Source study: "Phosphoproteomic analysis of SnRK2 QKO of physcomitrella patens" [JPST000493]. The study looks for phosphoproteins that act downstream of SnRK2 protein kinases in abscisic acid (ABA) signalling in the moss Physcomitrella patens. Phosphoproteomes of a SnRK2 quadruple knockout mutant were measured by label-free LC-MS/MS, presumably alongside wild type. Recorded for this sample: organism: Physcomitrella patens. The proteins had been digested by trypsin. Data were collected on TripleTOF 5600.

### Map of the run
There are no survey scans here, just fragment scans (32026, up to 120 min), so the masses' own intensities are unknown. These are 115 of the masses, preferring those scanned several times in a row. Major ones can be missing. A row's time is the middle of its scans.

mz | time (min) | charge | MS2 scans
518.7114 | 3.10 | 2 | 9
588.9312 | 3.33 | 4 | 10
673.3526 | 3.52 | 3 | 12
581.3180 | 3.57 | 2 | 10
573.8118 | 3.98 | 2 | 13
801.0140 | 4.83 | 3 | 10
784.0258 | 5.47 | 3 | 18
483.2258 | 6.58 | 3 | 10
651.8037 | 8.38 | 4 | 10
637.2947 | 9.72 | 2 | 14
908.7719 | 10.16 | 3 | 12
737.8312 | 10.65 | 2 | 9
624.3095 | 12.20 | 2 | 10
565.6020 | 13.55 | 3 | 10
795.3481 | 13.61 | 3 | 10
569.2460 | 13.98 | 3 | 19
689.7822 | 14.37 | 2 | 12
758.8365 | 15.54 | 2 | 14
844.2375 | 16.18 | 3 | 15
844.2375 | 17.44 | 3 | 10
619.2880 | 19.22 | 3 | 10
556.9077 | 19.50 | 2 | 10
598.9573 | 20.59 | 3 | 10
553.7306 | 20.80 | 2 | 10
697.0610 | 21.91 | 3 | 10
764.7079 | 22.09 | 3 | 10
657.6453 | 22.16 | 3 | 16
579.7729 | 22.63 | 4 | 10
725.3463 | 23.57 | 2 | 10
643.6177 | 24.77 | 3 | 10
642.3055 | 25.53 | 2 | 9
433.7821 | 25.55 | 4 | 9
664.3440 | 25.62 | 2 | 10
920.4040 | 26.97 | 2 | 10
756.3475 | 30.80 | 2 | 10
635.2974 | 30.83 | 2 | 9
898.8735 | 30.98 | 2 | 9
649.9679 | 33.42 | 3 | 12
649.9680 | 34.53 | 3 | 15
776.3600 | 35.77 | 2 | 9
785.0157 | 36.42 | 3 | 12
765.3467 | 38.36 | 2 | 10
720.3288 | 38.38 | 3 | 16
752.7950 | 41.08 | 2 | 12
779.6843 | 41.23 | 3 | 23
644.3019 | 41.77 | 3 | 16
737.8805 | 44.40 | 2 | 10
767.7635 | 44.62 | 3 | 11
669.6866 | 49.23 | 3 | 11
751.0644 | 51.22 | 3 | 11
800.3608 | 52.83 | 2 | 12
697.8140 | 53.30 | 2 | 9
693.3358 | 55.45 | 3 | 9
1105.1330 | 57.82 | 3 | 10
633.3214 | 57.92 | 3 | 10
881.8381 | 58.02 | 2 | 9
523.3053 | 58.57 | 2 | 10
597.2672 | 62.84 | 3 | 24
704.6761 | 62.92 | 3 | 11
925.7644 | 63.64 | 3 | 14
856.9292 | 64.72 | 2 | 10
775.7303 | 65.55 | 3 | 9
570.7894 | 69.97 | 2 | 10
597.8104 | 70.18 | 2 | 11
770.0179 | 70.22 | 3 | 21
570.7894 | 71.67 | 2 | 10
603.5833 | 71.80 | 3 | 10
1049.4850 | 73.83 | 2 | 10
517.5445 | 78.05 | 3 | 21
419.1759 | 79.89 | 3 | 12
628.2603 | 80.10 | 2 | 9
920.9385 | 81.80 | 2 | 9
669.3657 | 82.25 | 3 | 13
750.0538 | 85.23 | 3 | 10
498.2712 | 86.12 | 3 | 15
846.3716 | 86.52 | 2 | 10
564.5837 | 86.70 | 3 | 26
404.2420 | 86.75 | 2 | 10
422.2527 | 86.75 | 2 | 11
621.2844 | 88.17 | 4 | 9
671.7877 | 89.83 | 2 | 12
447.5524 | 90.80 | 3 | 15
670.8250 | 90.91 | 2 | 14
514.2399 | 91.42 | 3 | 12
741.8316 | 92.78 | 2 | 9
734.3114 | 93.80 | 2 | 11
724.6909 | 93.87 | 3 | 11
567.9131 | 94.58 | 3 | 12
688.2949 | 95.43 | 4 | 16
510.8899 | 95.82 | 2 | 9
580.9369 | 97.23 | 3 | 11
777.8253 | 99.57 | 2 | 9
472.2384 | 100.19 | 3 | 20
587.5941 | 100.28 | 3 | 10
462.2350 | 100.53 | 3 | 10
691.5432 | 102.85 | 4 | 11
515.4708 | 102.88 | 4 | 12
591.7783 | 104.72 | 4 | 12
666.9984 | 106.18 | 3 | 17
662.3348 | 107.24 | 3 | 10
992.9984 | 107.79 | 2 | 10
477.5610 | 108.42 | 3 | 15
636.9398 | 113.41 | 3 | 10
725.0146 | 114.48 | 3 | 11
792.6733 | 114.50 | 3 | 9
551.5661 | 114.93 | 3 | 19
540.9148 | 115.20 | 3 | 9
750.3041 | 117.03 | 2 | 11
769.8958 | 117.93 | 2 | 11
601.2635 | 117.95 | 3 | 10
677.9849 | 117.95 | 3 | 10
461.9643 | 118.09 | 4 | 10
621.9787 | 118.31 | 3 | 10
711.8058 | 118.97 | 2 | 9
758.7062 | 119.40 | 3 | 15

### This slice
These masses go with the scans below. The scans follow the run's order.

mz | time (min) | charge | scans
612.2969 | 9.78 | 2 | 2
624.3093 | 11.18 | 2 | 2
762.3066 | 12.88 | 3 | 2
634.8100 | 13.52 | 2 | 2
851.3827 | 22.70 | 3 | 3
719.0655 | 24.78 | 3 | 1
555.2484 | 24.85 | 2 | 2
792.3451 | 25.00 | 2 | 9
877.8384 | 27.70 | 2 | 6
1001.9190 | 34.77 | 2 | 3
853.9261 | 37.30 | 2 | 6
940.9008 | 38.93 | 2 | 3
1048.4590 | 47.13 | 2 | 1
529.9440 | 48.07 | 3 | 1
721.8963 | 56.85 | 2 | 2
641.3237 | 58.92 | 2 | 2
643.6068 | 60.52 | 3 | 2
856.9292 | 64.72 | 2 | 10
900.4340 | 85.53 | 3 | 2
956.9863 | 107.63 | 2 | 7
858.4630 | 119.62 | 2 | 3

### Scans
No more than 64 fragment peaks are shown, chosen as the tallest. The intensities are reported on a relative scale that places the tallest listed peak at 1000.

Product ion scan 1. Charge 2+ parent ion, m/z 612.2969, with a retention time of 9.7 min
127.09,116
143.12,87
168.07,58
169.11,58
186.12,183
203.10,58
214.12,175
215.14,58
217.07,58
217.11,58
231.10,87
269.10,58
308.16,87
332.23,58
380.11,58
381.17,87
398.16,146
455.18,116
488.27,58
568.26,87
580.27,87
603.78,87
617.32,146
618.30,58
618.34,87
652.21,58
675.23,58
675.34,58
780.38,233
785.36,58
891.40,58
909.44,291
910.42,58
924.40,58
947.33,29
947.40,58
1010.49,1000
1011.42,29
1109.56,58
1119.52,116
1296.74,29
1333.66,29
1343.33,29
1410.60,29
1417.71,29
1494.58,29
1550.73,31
Best candidate: NVTEYEELAR
Assignment confidence: near certain, 98%
Close rivals: -
Identified fragments: a2 at 186.12, b2 at 214.12, precursor-NH3++ at 603.78, y5 at 617.32, y6 at 780.38, y7 at 909.44, y8 at 1010.49, y9 at 1109.56

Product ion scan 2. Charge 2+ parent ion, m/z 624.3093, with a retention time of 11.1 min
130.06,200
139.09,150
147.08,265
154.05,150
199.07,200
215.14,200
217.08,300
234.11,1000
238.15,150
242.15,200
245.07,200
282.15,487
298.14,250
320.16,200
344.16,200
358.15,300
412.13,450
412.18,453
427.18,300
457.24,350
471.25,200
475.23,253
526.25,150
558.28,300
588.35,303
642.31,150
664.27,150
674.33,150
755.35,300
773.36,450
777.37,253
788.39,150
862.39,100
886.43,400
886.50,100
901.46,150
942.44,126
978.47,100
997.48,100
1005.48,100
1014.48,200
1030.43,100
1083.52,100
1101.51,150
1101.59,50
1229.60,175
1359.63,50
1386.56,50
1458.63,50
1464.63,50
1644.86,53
Best candidate: IEDLSSQLQSQ
Assignment confidence: likely, 70%
Close rivals: IEDLSSQIQSQ, long shot, 25%
These differ only by I and L, which have the same mass.
Identified fragments (top candidate): y1 at 147.08, a2 at 215.14, y2-NH3 at 217.08, y2 at 234.11, internal QL at 242.15, internal ED at 245.07, y3-H2O at 344.16, b3 at 358.15, y4-H2O at 457.24, b4 at 471.25, b5 at 558.28, b7-H2O at 755.35, b7 at 773.36, y7 at 777.37, b8 at 886.43, b9-NH3 at 997.48, y9 at 1005.48, b10-H2O at 1083.52

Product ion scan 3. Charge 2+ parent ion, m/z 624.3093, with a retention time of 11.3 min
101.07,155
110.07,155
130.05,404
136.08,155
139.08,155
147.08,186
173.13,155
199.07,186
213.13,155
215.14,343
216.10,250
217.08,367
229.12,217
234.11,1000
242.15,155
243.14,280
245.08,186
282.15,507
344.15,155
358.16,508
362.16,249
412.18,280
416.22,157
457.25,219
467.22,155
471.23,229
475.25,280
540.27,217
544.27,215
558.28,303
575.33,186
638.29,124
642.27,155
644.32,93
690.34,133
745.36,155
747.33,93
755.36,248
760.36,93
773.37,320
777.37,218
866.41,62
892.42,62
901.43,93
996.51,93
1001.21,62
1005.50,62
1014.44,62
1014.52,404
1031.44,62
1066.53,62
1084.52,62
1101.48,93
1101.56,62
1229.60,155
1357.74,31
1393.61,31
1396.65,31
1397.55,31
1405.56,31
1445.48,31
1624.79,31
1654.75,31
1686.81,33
Best candidate: IEDLSSQLQSQ
Assignment confidence: likely, 70%
Close rivals: IEDLSSQIQSQ, long shot, 25%
These differ only by I and L, which have the same mass.
Identified fragments (top candidate): immonium Q at 101.07, y1 at 147.08, a2 at 215.14, y2-H2O at 216.10, y2-NH3 at 217.08, internal DL at 229.12, y2 at 234.11, b2 at 243.14, y3-H2O at 344.15, b3 at 358.16, y3 at 362.16, y4 at 475.25, b5-H2O at 540.27, b5 at 558.28, y6 at 690.34, b7-H2O at 755.36, y7-NH3 at 760.36, b7 at 773.37, y7 at 777.37, b9-H2O at 996.51, y9 at 1005.50, b9 at 1014.52, b10-NH3 at 1084.52, b10 at 1101.56

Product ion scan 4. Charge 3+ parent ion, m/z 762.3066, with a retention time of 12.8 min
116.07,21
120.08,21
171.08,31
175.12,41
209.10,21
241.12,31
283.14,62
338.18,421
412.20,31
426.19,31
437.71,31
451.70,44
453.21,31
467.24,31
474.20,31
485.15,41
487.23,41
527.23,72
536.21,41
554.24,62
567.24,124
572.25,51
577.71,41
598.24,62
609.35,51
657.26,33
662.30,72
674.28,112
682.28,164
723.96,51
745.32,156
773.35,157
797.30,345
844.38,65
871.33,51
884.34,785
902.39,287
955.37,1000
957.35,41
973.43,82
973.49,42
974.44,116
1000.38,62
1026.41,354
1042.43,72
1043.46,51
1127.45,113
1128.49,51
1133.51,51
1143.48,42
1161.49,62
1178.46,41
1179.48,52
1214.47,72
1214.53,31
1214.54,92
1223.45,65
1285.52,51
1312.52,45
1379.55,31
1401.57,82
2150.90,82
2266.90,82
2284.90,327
Best candidate: GS(+79.97)REDFVEASTAASDDNDYR
Assignment confidence: near certain, 99%
Close rivals: -
Identified fragments: immonium F at 120.08, y1 at 175.12, y2 at 338.18, b4-H3PO4 at 412.20, b8-H3PO4++ at 451.70, y3 at 453.21, b9-H3PO4++ at 487.23, b5-H3PO4 at 527.23, b9++ at 536.21, y4 at 567.24, b12-NH3++ at 657.26, b6-H3PO4 at 674.28, y5 at 682.28, b7-H3PO4 at 773.35, y6 at 797.30, b7 at 871.33, y7 at 884.34, b8-H3PO4 at 902.39, y8 at 955.37, b9-H3PO4 at 973.43, b8 at 1000.38, y9 at 1026.41, y10 at 1127.45, y11 at 1214.47, y12 at 1285.52, b12-H2O at 1312.52, b13 at 1401.57, precursor at 2284.90

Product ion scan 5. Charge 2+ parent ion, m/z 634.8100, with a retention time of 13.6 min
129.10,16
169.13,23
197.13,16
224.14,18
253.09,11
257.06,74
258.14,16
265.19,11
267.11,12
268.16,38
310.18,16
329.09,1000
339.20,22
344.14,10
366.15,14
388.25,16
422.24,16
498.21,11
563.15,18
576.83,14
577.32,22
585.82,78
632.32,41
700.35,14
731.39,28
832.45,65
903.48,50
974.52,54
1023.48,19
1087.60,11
Best candidate: T(+79.97)IAATVDEIQK
Assignment confidence: near certain, 99%
Close rivals: -
Identified fragments: y1-H2O at 129.10, b2-H3PO4 at 197.13, y2-NH3 at 258.14, a2 at 267.11, b3-H3PO4 at 268.16, b4-H3PO4 at 339.20, internal VDE at 344.14, y3 at 388.25, precursor-H3PO4++ at 585.82, y5 at 632.32, y6 at 731.39, y7 at 832.45, y8 at 903.48, y9 at 974.52, y10 at 1087.60

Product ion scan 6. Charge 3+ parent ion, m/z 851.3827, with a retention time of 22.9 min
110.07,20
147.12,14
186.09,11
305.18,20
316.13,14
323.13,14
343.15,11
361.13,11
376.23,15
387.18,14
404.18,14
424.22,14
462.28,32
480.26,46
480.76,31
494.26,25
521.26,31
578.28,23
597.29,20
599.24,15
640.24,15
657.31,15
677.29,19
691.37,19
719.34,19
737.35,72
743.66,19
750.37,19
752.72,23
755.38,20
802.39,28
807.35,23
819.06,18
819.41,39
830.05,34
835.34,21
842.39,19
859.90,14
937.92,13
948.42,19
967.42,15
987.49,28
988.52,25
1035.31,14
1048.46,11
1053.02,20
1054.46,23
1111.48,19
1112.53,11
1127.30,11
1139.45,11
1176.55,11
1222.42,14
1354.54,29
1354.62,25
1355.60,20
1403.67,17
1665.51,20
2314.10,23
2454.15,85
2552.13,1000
Best candidate: GT(+79.97)PIRDDLHINEGSEM(+15.99)LGSESAK
Assignment confidence: near certain, 99%
Close rivals: -
Identified fragments: immonium H at 110.07, y1 at 147.12, y3 at 305.18, b9-H3PO4++ at 494.26, y5 at 521.26, y6 at 578.28, y7 at 691.37, b7-H3PO4 at 737.35, precursor-CH4SO+++ at 830.05, b7 at 835.34, b8 at 948.42, y9 at 967.42, b9-H3PO4 at 987.49, y10 at 1054.46, y11 at 1111.48, y14-CH4SO at 1403.67, y21 at 2314.10, precursor at 2552.13

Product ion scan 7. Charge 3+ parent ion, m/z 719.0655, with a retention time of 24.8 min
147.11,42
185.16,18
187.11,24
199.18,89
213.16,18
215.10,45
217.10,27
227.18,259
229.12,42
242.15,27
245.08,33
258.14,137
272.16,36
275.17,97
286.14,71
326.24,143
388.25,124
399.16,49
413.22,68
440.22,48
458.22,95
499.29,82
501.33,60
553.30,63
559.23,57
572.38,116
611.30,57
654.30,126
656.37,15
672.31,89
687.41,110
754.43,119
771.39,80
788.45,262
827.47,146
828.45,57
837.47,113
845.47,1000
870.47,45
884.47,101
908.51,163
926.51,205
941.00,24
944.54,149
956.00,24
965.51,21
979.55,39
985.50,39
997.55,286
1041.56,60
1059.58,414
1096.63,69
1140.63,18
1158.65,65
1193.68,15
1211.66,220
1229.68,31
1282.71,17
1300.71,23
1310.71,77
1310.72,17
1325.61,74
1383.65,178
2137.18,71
Best candidate: ILVLDEATAAVDVGTDALIQK
Assignment confidence: near certain, 99%
Close rivals: -
Identified fragments: y1 at 147.11, internal VD-CO at 187.11, a2 at 199.18, internal VD at 215.10, b2 at 227.18, internal LD at 229.12, internal IQ at 242.15, internal DE at 245.08, y2-NH3 at 258.14, y2 at 275.17, internal AVD at 286.14, b3 at 326.24, y3 at 388.25, y4 at 501.33, y5 at 572.38, y6 at 687.41, b7 at 754.43, y7 at 788.45, y8-H2O at 827.47, y8-NH3 at 828.45, b8-H2O at 837.47, y8 at 845.47, b9-H2O at 908.51, b9 at 926.51, y9 at 944.54, y19-H2O++ at 956.00, b10-H2O at 979.55, b10 at 997.55, y10-H2O at 1041.56, y10 at 1059.58, b11 at 1096.63, y11-H2O at 1140.63, y11 at 1158.65, b12 at 1211.66, y12 at 1229.68, y13-H2O at 1282.71, y13 at 1300.71, b13 at 1310.72

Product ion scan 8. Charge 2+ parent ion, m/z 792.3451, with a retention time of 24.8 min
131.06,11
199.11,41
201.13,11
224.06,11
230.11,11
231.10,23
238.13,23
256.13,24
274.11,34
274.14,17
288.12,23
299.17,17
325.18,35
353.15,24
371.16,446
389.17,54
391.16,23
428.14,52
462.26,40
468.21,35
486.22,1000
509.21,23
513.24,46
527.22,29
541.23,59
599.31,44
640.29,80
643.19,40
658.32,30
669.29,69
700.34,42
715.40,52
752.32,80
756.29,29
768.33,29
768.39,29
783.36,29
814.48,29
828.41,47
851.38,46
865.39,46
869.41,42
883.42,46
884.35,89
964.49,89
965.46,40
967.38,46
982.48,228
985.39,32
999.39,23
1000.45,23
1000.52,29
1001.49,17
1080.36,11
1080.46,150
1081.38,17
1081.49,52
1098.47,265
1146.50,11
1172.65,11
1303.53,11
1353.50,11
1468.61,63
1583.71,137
Best candidate: VSSSS(+79.97)DLQTIPTGDP
Assignment confidence: toss-up, 45%
Close rivals: VSSS(+79.97)SDLQTIPTGDP, toss-up, 40%; VSS(+79.97)SSDLQTIPTGDP, long shot, 5%; VS(+79.97)SSSDLQTIPTGDP, long shot, 5%
Too few site-determining ions to place the modification firmly.
Identified fragments (top candidate): internal PT at 199.11, internal QT at 230.11, y2 at 231.10, b3-H2O at 256.13, internal TGD at 274.11, b3 at 274.14, y3 at 288.12, y4-H2O at 371.16, y4 at 389.17, y5-H2O at 468.21, y5 at 486.22, y6 at 599.31, b6 at 643.19, b7-H3PO4 at 658.32, b7 at 756.29, y8 at 828.41, b8 at 884.35, b9-H2O at 967.38, b9 at 985.39, b10-H2O at 1080.46, b10 at 1098.47, b14 at 1468.61

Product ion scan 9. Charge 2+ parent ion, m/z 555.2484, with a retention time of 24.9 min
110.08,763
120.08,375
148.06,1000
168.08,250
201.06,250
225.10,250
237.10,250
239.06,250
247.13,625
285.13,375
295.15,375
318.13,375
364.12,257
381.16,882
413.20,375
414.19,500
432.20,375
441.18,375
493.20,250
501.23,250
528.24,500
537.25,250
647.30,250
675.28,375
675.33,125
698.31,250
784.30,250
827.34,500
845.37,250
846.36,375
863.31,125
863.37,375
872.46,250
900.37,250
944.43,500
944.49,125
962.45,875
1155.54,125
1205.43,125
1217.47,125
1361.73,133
Best candidate: DQHFFTSVE
Assignment confidence: very likely, 95%
Close rivals: -
Identified fragments: y1 at 148.06, y2 at 247.13, b3-NH3 at 364.12, b3 at 381.16, b7++ at 432.20, a5 at 647.30, b5 at 675.28, b7-H2O at 845.37, b7 at 863.37, b8-H2O at 944.43, b8 at 962.45

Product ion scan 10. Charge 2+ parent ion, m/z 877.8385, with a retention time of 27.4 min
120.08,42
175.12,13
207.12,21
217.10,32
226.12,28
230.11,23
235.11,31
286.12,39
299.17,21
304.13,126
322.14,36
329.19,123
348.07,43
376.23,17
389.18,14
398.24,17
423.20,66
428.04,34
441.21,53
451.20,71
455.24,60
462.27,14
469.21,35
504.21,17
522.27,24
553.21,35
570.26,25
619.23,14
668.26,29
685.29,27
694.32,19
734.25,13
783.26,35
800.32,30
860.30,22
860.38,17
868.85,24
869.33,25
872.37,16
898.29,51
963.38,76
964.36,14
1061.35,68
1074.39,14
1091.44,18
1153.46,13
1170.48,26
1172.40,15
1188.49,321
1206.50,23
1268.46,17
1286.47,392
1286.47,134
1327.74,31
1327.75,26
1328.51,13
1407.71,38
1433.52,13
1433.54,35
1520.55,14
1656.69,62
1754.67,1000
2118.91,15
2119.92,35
Best candidate: FSSFPQYDDDGS(+79.97)PGR
Assignment confidence: near certain, 99%
Close rivals: -
Identified fragments: immonium F at 120.08, y1 at 175.12, a2 at 207.12, b2-H2O at 217.10, internal PQ at 226.12, b2 at 235.11, b3-H2O at 304.13, b3 at 322.14, y3 at 329.19, a4 at 441.21, b4-H2O at 451.20, y5-H3PO4 at 455.24, b4 at 469.21, internal PQYD at 504.21, y5 at 553.21, y6-H3PO4 at 570.26, y7-H3PO4 at 685.29, b6 at 694.32, y7 at 783.26, y8-H3PO4 at 800.32, precursor-H2O++ at 868.85, precursor-NH3++ at 869.33, y8 at 898.29, y9-H3PO4 at 963.38, y9 at 1061.35, y10-H3PO4 at 1091.44, y10-NH3 at 1172.40, y11-H3PO4 at 1188.49, y11-H2O at 1268.46, y11 at 1286.47, b12-H3PO4 at 1328.51, y12 at 1433.54, y13 at 1520.55, precursor at 1754.67

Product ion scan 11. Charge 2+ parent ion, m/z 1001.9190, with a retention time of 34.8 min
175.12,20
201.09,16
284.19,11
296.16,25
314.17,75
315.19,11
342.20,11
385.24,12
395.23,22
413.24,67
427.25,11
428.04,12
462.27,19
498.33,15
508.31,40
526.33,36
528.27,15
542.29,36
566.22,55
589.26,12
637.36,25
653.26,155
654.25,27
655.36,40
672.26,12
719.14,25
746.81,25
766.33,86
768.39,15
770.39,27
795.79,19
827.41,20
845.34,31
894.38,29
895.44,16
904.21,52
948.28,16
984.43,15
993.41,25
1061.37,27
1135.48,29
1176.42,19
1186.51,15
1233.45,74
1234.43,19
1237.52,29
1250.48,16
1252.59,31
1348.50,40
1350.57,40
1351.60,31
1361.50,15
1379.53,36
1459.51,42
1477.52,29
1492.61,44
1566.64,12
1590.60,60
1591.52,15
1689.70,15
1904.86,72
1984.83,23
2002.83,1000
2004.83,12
Best candidate: EAIVLEDGDS(+79.97)GALSEM(+15.99)DR
Assignment confidence: near certain, 99%
Close rivals: -
Identified fragments: y1 at 175.12, b3-H2O at 296.16, b3 at 314.17, internal VLE at 342.20, a4 at 385.24, b4-H2O at 395.23, b4 at 413.24, b5-H2O at 508.31, b5 at 526.33, y4 at 566.22, y5-CH4SO at 589.26, b6-H2O at 637.36, y5 at 653.26, b6 at 655.36, y14-H3PO4++ at 746.81, y6 at 766.33, b7 at 770.39, y14++ at 795.79, b8 at 827.41, y15++ at 845.34, precursor-NH3++ at 993.41, y11-H3PO4 at 1135.48, y10 at 1176.42, y11 at 1233.45, b12 at 1237.52, y12-H3PO4 at 1250.48, b13-H3PO4 at 1252.59, y12 at 1348.50, b13 at 1350.57, y13-H3PO4 at 1379.53, y13-H2O at 1459.51, y13 at 1477.52, y14-H3PO4 at 1492.61, b15 at 1566.64, y14 at 1590.60, precursor at 2002.83

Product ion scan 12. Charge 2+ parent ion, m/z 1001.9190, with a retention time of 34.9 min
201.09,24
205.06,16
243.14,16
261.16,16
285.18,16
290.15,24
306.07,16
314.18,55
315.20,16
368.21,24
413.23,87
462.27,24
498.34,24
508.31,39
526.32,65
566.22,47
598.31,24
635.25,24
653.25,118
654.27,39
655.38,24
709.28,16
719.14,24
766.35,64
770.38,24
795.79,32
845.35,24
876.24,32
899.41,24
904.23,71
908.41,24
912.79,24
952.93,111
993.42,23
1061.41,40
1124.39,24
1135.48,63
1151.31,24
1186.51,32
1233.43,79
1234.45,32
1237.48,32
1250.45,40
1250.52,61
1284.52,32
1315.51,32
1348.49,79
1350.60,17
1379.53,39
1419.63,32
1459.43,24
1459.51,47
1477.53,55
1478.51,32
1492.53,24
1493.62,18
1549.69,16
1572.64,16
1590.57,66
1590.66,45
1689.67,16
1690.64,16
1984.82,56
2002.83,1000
Same precursor as scan 11 and at about the same time. Recurring here: scan 11's y4, y5, y11, y12, y13, y14, y14++ and y15++.
Best candidate: EAIVLEDGDS(+79.97)GALSEM(+15.99)DR
Assignment confidence: near certain, 98%
Close rivals: -
Identified fragments: b2 at 201.09, internal LE at 243.14, y2 at 290.15, b3 at 314.18, b4 at 413.23, b5-H2O at 508.31, b5 at 526.32, y4 at 566.22, y5-H2O at 635.25, y5 at 653.25, b6 at 655.38, y6 at 766.35, b7 at 770.38, y14++ at 795.79, y15++ at 845.35, precursor-H3PO4++ at 952.93, precursor-NH3++ at 993.42, y9 at 1061.41, y11-H3PO4 at 1135.48, y11 at 1233.43, b12 at 1237.48, y12-H3PO4 at 1250.52, y12 at 1348.49, b13 at 1350.60, y13-H3PO4 at 1379.53, b14-H2O at 1419.63, y13-H2O at 1459.51, y13 at 1477.53, y14 at 1590.57, y15 at 1689.67, precursor at 2002.83

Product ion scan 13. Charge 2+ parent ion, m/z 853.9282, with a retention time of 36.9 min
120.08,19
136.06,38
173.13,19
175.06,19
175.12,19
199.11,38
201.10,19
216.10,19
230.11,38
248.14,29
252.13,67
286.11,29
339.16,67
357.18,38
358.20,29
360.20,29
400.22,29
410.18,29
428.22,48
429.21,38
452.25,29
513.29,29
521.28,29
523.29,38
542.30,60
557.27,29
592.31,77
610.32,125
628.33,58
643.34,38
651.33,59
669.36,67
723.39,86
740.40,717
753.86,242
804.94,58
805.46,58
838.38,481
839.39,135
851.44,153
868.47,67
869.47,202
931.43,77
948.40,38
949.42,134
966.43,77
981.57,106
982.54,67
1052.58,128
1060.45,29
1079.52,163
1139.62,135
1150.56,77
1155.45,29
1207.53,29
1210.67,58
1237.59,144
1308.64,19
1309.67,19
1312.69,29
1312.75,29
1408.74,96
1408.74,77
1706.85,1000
Best candidate: SLPTASALQPTLS(+79.97)QGR
Assignment confidence: near certain, 98%
Close rivals: -
Identified fragments: y1 at 175.12, internal PTAS at 357.18, y3 at 360.20, internal SALQ at 400.22, y4-H3PO4 at 429.21, b5-H2O at 452.25, y5-H3PO4 at 542.30, b7-H2O at 610.32, b7 at 628.33, b8-H2O at 723.39, y7-H3PO4 at 740.40, y14++ at 753.86, precursor-H3PO4++ at 804.94, y7 at 838.38, y8-H3PO4 at 868.47, b9 at 869.47, y8-NH3 at 949.42, y8 at 966.43, y10-H3PO4 at 1052.58, y9 at 1079.52, y11-H3PO4 at 1139.62, y10 at 1150.56, y12-H3PO4 at 1210.67, y11 at 1237.59, y12 at 1308.64, y14-H3PO4 at 1408.74, precursor at 1706.85

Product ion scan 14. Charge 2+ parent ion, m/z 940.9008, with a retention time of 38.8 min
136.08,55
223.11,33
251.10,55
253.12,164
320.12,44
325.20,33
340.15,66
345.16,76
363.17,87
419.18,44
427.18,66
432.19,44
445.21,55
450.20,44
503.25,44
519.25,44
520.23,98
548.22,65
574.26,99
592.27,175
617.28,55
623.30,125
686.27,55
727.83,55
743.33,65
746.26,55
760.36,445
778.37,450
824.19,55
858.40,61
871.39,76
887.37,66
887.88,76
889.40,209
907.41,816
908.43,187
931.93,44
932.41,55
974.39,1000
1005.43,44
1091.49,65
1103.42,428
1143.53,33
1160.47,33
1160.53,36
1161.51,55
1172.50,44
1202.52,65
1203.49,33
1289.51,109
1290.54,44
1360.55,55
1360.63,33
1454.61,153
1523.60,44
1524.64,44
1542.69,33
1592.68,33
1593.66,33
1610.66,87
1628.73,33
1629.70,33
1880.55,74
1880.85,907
Best candidate: FGASSAASVEPSS(+79.97)PVSSYA
Assignment confidence: very likely, 95%
Close rivals: -
Identified fragments: immonium Y at 136.08, y2 at 253.12, y3 at 340.15, b4-H2O at 345.16, b4 at 363.17, y4 at 427.18, b5-H2O at 432.19, b5 at 450.20, b7-H2O at 574.26, b7 at 592.27, y6 at 623.30, b9-H2O at 760.36, b9 at 778.37, b10-H2O at 889.40, b10 at 907.41, y9 at 974.39, y10-H3PO4 at 1005.43, b12 at 1091.49, y10 at 1103.42, b13-H3PO4 at 1160.53, y11 at 1202.52, y12 at 1289.51, y13 at 1360.55, b15 at 1454.61, b17-H2O at 1610.66

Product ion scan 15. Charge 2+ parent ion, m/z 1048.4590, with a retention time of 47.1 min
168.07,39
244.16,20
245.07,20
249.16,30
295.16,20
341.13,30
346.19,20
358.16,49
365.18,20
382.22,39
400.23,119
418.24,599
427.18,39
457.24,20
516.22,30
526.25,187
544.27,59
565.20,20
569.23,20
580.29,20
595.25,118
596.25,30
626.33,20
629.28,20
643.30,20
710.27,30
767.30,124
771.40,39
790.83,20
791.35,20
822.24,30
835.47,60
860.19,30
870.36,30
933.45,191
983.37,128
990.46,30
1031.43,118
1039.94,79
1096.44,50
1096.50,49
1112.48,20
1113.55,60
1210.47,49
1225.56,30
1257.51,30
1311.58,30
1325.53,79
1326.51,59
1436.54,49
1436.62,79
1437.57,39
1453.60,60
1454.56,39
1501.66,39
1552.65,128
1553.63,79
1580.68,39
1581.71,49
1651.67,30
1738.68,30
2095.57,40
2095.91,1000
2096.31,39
Best candidate: DEISVVQDNLSEGDPSS(+79.97)PK
Assignment confidence: likely, 70%
Close rivals: DEISVVQDNLSEGDPS(+79.97)SPK, long shot, 25%
Too few site-determining ions to place the modification firmly.
Identified fragments (top candidate): y2 at 244.16, b2 at 245.07, b3 at 358.16, b4-H2O at 427.18, b5-H2O at 526.25, b5 at 544.27, y5 at 595.25, y6 at 710.27, y7 at 767.30, b7 at 771.40, y9 at 983.37, precursor-NH3++ at 1039.94, y10 at 1096.44, b10-NH3 at 1096.50, b10 at 1113.55, b12-H2O at 1311.58, y12 at 1325.53, y13-NH3 at 1436.54, y13 at 1453.60, b14 at 1501.66, y14 at 1552.65, b15-H2O at 1580.68, b15-NH3 at 1581.71, precursor at 2095.91

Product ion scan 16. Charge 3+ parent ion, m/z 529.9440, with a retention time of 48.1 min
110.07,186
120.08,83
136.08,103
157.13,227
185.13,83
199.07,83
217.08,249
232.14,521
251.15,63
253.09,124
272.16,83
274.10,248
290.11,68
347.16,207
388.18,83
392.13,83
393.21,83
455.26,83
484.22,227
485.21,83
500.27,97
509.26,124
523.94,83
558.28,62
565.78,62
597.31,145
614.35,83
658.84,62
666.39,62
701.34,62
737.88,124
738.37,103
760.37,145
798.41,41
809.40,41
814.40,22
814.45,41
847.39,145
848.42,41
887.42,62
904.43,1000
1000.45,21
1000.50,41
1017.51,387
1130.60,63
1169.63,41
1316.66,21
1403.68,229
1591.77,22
Best candidate: IASEGLIGSYIHDGR
Assignment confidence: near certain, 99%
Close rivals: -
Identified fragments: immonium H at 110.07, immonium Y at 136.08, a2 at 157.13, b2 at 185.13, internal SE-H2O at 199.07, internal SE at 217.08, y2 at 232.14, internal IH at 251.15, internal HD at 253.09, b3 at 272.16, internal SEG at 274.10, y3 at 347.16, y4 at 484.22, y9++ at 509.26, precursor-H2O+++ at 523.94, y5 at 597.31, y12++ at 658.84, b7-H2O at 666.39, y14++ at 737.88, y6 at 760.37, y7 at 847.39, y8-NH3 at 887.42, y8 at 904.43, y9-NH3 at 1000.50, y9 at 1017.51, y10 at 1130.60, y11-H2O at 1169.63, y12 at 1316.66, y13 at 1403.68

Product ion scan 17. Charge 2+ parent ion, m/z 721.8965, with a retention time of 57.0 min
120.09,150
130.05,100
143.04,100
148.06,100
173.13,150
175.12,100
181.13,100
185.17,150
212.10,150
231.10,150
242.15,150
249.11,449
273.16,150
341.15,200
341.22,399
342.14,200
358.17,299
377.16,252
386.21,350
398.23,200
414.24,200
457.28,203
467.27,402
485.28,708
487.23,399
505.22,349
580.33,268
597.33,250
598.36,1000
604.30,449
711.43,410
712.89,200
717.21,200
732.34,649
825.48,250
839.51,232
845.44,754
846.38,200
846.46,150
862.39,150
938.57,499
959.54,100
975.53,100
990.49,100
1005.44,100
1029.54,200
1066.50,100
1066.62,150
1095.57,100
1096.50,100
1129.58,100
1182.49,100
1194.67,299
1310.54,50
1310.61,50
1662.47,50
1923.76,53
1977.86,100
Best candidate: LSGGVAIIQVGAQTE
Assignment confidence: near certain, 99%
Close rivals: -
Identified fragments: a2 at 173.13, y2-H2O at 231.10, internal IQ at 242.15, y2 at 249.11, internal IQV at 341.22, internal GAQT at 358.17, y3 at 377.16, b5 at 414.24, a6 at 457.28, b6-H2O at 467.27, b6 at 485.28, y5 at 505.22, b7-H2O at 580.33, b7 at 598.36, y6 at 604.30, b8 at 711.43, precursor-H2O++ at 712.89, y7 at 732.34, b9 at 839.51, y8 at 845.44, b10 at 938.57, y10 at 1029.54, b12 at 1066.62, b13 at 1194.67

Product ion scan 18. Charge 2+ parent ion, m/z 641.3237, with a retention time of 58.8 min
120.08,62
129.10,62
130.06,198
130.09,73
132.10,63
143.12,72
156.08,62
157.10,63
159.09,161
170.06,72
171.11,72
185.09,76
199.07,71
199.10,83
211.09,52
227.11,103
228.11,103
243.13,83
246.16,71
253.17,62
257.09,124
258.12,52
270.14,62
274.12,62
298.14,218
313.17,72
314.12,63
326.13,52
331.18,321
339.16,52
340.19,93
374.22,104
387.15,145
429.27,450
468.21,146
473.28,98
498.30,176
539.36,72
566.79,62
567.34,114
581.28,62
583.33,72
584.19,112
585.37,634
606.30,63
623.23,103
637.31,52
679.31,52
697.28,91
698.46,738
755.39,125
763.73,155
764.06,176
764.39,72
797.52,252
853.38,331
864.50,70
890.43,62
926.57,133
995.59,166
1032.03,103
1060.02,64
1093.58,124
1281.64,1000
Best candidate: TSS(+79.97)EVIRPSLL
Assignment confidence: very likely, 95%
Close rivals: -
Identified fragments: y1 at 132.10, b4-H3PO4 at 387.15, y4 at 429.27, y9-H3PO4++ at 498.30, b5 at 584.19, y5 at 585.37, b6 at 697.28, y6 at 698.46, b7-H3PO4 at 755.39, y7 at 797.52, b7 at 853.38, y8 at 926.57, y9-H3PO4 at 995.59, y9 at 1093.58, precursor at 1281.64

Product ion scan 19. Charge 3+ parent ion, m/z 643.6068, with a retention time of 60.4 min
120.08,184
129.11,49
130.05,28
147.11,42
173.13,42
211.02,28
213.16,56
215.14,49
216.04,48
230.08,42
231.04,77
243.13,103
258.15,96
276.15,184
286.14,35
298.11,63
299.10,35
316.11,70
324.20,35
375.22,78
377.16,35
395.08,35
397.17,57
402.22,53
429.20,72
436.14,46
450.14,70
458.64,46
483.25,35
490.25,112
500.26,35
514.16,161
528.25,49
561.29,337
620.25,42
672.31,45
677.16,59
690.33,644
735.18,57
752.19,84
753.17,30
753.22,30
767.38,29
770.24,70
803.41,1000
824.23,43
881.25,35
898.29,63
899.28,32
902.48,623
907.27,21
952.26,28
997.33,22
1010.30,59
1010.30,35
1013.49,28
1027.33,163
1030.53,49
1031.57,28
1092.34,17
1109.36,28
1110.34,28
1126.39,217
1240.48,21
Best candidate: NC(+305.07)DNFQVLEADVEK
Assignment confidence: very likely, 85%
Close rivals: -
Identified fragments: immonium F at 120.08, y1 at 147.11, internal DN at 230.08, internal LE at 243.13, y2-H2O at 258.15, y2 at 276.15, internal ADV at 286.14, internal EAD at 316.11, y3 at 375.22, y7++ at 402.22, internal LEAD at 429.20, y4 at 490.25, y5 at 561.29, y6-H2O at 672.31, y6 at 690.33, b4-NH3 at 735.18, b4 at 752.19, y7 at 803.41, b5-H2O at 881.25, b5 at 899.28, y8 at 902.48, b6-NH3 at 1010.30, b6 at 1027.33, y9 at 1030.53, b7-NH3 at 1109.36, b7 at 1126.39

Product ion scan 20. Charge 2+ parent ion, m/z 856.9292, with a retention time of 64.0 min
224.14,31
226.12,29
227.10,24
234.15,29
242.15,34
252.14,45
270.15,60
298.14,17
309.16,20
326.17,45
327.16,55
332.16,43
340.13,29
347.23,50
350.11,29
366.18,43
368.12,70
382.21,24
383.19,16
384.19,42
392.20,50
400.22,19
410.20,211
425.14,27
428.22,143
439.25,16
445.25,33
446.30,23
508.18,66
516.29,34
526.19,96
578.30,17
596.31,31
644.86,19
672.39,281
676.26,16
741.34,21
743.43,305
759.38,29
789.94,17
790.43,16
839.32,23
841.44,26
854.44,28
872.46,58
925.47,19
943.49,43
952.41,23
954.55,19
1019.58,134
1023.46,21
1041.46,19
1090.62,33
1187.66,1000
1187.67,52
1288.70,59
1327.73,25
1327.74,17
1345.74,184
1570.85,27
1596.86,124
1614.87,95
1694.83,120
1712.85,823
Best candidate: S(+79.97)TVGTPAYIAPEVLSK
Assignment confidence: very likely, 85%
Close rivals: ST(+79.97)VGTPAYIAPEVLSK, long shot, 10%
Too few site-determining ions to place the modification firmly.
Identified fragments (top candidate): internal PE at 227.10, y2 at 234.15, b3-H3PO4 at 270.15, internal APE at 298.14, internal PEV at 326.17, b4-H3PO4 at 327.16, internal PAY at 332.16, a3 at 340.13, y3 at 347.23, b3-H2O at 350.11, b3 at 368.12, b4 at 425.14, b5-H3PO4 at 428.22, internal PEVL at 439.25, internal PAYI at 445.25, y4 at 446.30, b5-H2O at 508.18, b5 at 526.19, b7-H3PO4 at 596.31, y12++ at 644.86, y6 at 672.39, b7-H2O at 676.26, y7 at 743.43, b8-H2O at 839.32, b9-H3PO4 at 872.46, b10-H3PO4 at 943.49, b9-H2O at 952.41, y9 at 1019.58, b10-H2O at 1023.46, b10 at 1041.46, y10 at 1090.62, y11 at 1187.66, y12 at 1288.70, y13-H2O at 1327.73, y13 at 1345.74, precursor at 1712.85

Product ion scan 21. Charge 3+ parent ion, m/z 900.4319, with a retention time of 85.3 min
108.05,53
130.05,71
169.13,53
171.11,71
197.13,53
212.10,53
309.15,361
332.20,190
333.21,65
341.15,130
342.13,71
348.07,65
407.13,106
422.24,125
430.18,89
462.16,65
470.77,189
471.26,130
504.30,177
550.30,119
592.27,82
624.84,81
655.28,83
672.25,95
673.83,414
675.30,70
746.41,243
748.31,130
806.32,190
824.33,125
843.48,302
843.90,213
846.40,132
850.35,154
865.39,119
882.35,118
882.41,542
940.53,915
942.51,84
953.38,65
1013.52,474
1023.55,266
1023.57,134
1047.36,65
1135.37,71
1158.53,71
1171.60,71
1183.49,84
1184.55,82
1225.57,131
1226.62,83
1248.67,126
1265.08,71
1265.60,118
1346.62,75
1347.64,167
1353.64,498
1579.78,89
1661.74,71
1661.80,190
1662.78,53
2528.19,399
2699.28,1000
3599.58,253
Best candidate: AVPVHPEDPAPDQPQT(+79.97)PPPVRDFL
Assignment confidence: very likely, 90%
Close rivals: -
Identified fragments: b2 at 171.11, internal PDQ at 341.15, internal PED at 342.13, y7++ at 422.24, y8++ at 470.77, b5 at 504.30, y4 at 550.30, y11-H3PO4++ at 624.84, y11++ at 673.83, y6 at 746.41, y7 at 843.48, y14++ at 843.90, y8 at 940.53, b10 at 1013.52, y9-H3PO4 at 1023.55, y20-NH3++ at 1158.53, b12 at 1225.57, y11-H3PO4 at 1248.67, y22++ at 1265.08, b13 at 1353.64, b16-H3PO4 at 1661.80, precursor at 2699.28

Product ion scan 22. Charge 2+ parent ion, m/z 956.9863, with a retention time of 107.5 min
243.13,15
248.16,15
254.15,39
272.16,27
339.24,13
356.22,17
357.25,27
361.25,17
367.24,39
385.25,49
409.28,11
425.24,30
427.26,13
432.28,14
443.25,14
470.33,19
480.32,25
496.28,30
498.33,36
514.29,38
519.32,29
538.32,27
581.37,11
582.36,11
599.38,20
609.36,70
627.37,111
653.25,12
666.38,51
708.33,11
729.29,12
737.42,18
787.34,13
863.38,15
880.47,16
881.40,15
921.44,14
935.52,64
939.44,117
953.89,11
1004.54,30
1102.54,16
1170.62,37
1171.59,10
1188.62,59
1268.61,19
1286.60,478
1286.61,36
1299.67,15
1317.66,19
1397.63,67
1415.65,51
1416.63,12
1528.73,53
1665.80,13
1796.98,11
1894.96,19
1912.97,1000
Best candidate: LASILEPSS(+79.97)PTAFSALTK
Assignment confidence: very likely, 95%
Close rivals: LASILEPS(+79.97)SPTAFSALTK, long shot, 5%
Too few site-determining ions to place the modification firmly.
Identified fragments (top candidate): internal LE at 243.13, y2 at 248.16, b3-H2O at 254.15, b3 at 272.16, internal ILE at 356.22, a4 at 357.25, y3 at 361.25, b4-H2O at 367.24, b4 at 385.25, y4 at 432.28, b5-H2O at 480.32, b5 at 498.33, y5 at 519.32, a6 at 599.38, b6-H2O at 609.36, b6 at 627.37, y6 at 666.38, y13++ at 708.33, y7 at 737.42, b9-H3PO4 at 880.47, y9 at 935.52, y10-H3PO4 at 1004.54, y12-H3PO4 at 1188.62, y12-H2O at 1268.61, y12 at 1286.60, y13-H3PO4 at 1317.66, y13-H2O at 1397.63, y13 at 1415.65, y14 at 1528.73, b16 at 1665.80, precursor at 1912.97

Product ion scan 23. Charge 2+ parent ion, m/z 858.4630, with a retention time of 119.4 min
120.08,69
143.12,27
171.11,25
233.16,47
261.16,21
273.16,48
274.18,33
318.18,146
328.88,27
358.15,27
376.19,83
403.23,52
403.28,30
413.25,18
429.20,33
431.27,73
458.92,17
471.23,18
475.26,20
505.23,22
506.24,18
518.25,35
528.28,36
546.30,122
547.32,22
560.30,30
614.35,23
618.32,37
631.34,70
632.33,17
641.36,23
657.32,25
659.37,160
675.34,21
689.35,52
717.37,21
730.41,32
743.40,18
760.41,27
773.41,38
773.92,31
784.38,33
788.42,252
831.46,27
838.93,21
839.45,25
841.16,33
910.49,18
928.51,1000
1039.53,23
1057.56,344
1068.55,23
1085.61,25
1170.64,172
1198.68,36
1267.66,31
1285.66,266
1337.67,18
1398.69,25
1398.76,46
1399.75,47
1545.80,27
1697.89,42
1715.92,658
Best candidate: AVFLDLEPTVIDEVR
Assignment confidence: near certain, 99%
Close rivals: -
Identified fragments: immonium F at 120.08, a2 at 143.12, b2 at 171.11, internal FL at 261.16, y2 at 274.18, b3 at 318.18, internal FLD at 376.19, y3 at 403.23, b4-H2O at 413.25, b4 at 431.27, internal VFLD at 475.26, y4 at 518.25, b5-H2O at 528.28, b5 at 546.30, y5 at 631.34, b6-H2O at 641.36, b6 at 659.37, y6 at 730.41, y13++ at 773.41, b7 at 788.42, y7 at 831.46, y8-H2O at 910.49, y8 at 928.51, y9-H2O at 1039.53, y9 at 1057.56, y10 at 1170.64, b11 at 1198.68, y11-H2O at 1267.66, y11 at 1285.66, y12 at 1398.76, y13 at 1545.80, precursor at 1715.92

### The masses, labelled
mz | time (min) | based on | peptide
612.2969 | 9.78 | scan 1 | NVTEYEELAR
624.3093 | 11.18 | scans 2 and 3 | IEDLSSQLQSQ (I or L uncertain)
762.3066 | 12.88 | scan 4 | GS(+79.97)REDFVEASTAASDDNDYR
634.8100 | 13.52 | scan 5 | T(+79.97)IAATVDEIQK
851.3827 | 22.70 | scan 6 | GT(+79.97)PIRDDLHINEGSEM(+15.99)LGSESAK
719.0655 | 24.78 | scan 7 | ILVLDEATAAVDVGTDALIQK
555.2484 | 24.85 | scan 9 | DQHFFTSVE
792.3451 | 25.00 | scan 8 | VSSSS(+79.97)DLQTIPTGDP (site uncertain)
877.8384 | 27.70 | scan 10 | FSSFPQYDDDGS(+79.97)PGR
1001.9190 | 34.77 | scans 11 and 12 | EAIVLEDGDS(+79.97)GALSEM(+15.99)DR
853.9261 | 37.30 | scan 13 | SLPTASALQPTLS(+79.97)QGR
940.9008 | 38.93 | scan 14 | FGASSAASVEPSS(+79.97)PVSSYA
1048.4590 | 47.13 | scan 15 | DEISVVQDNLSEGDPSS(+79.97)PK (site uncertain)
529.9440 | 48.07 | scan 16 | IASEGLIGSYIHDGR
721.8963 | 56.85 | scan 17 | LSGGVAIIQVGAQTE
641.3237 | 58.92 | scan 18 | TSS(+79.97)EVIRPSLL
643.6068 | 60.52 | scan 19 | NC(+305.07)DNFQVLEADVEK
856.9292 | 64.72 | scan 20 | S(+79.97)TVGTPAYIAPEVLSK (site uncertain)
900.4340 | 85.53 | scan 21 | AVPVHPEDPAPDQPQT(+79.97)PPPVRDFL
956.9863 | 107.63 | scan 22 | LASILEPSS(+79.97)PTAFSALTK (site uncertain)
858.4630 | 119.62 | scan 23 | AVFLDLEPTVIDEVR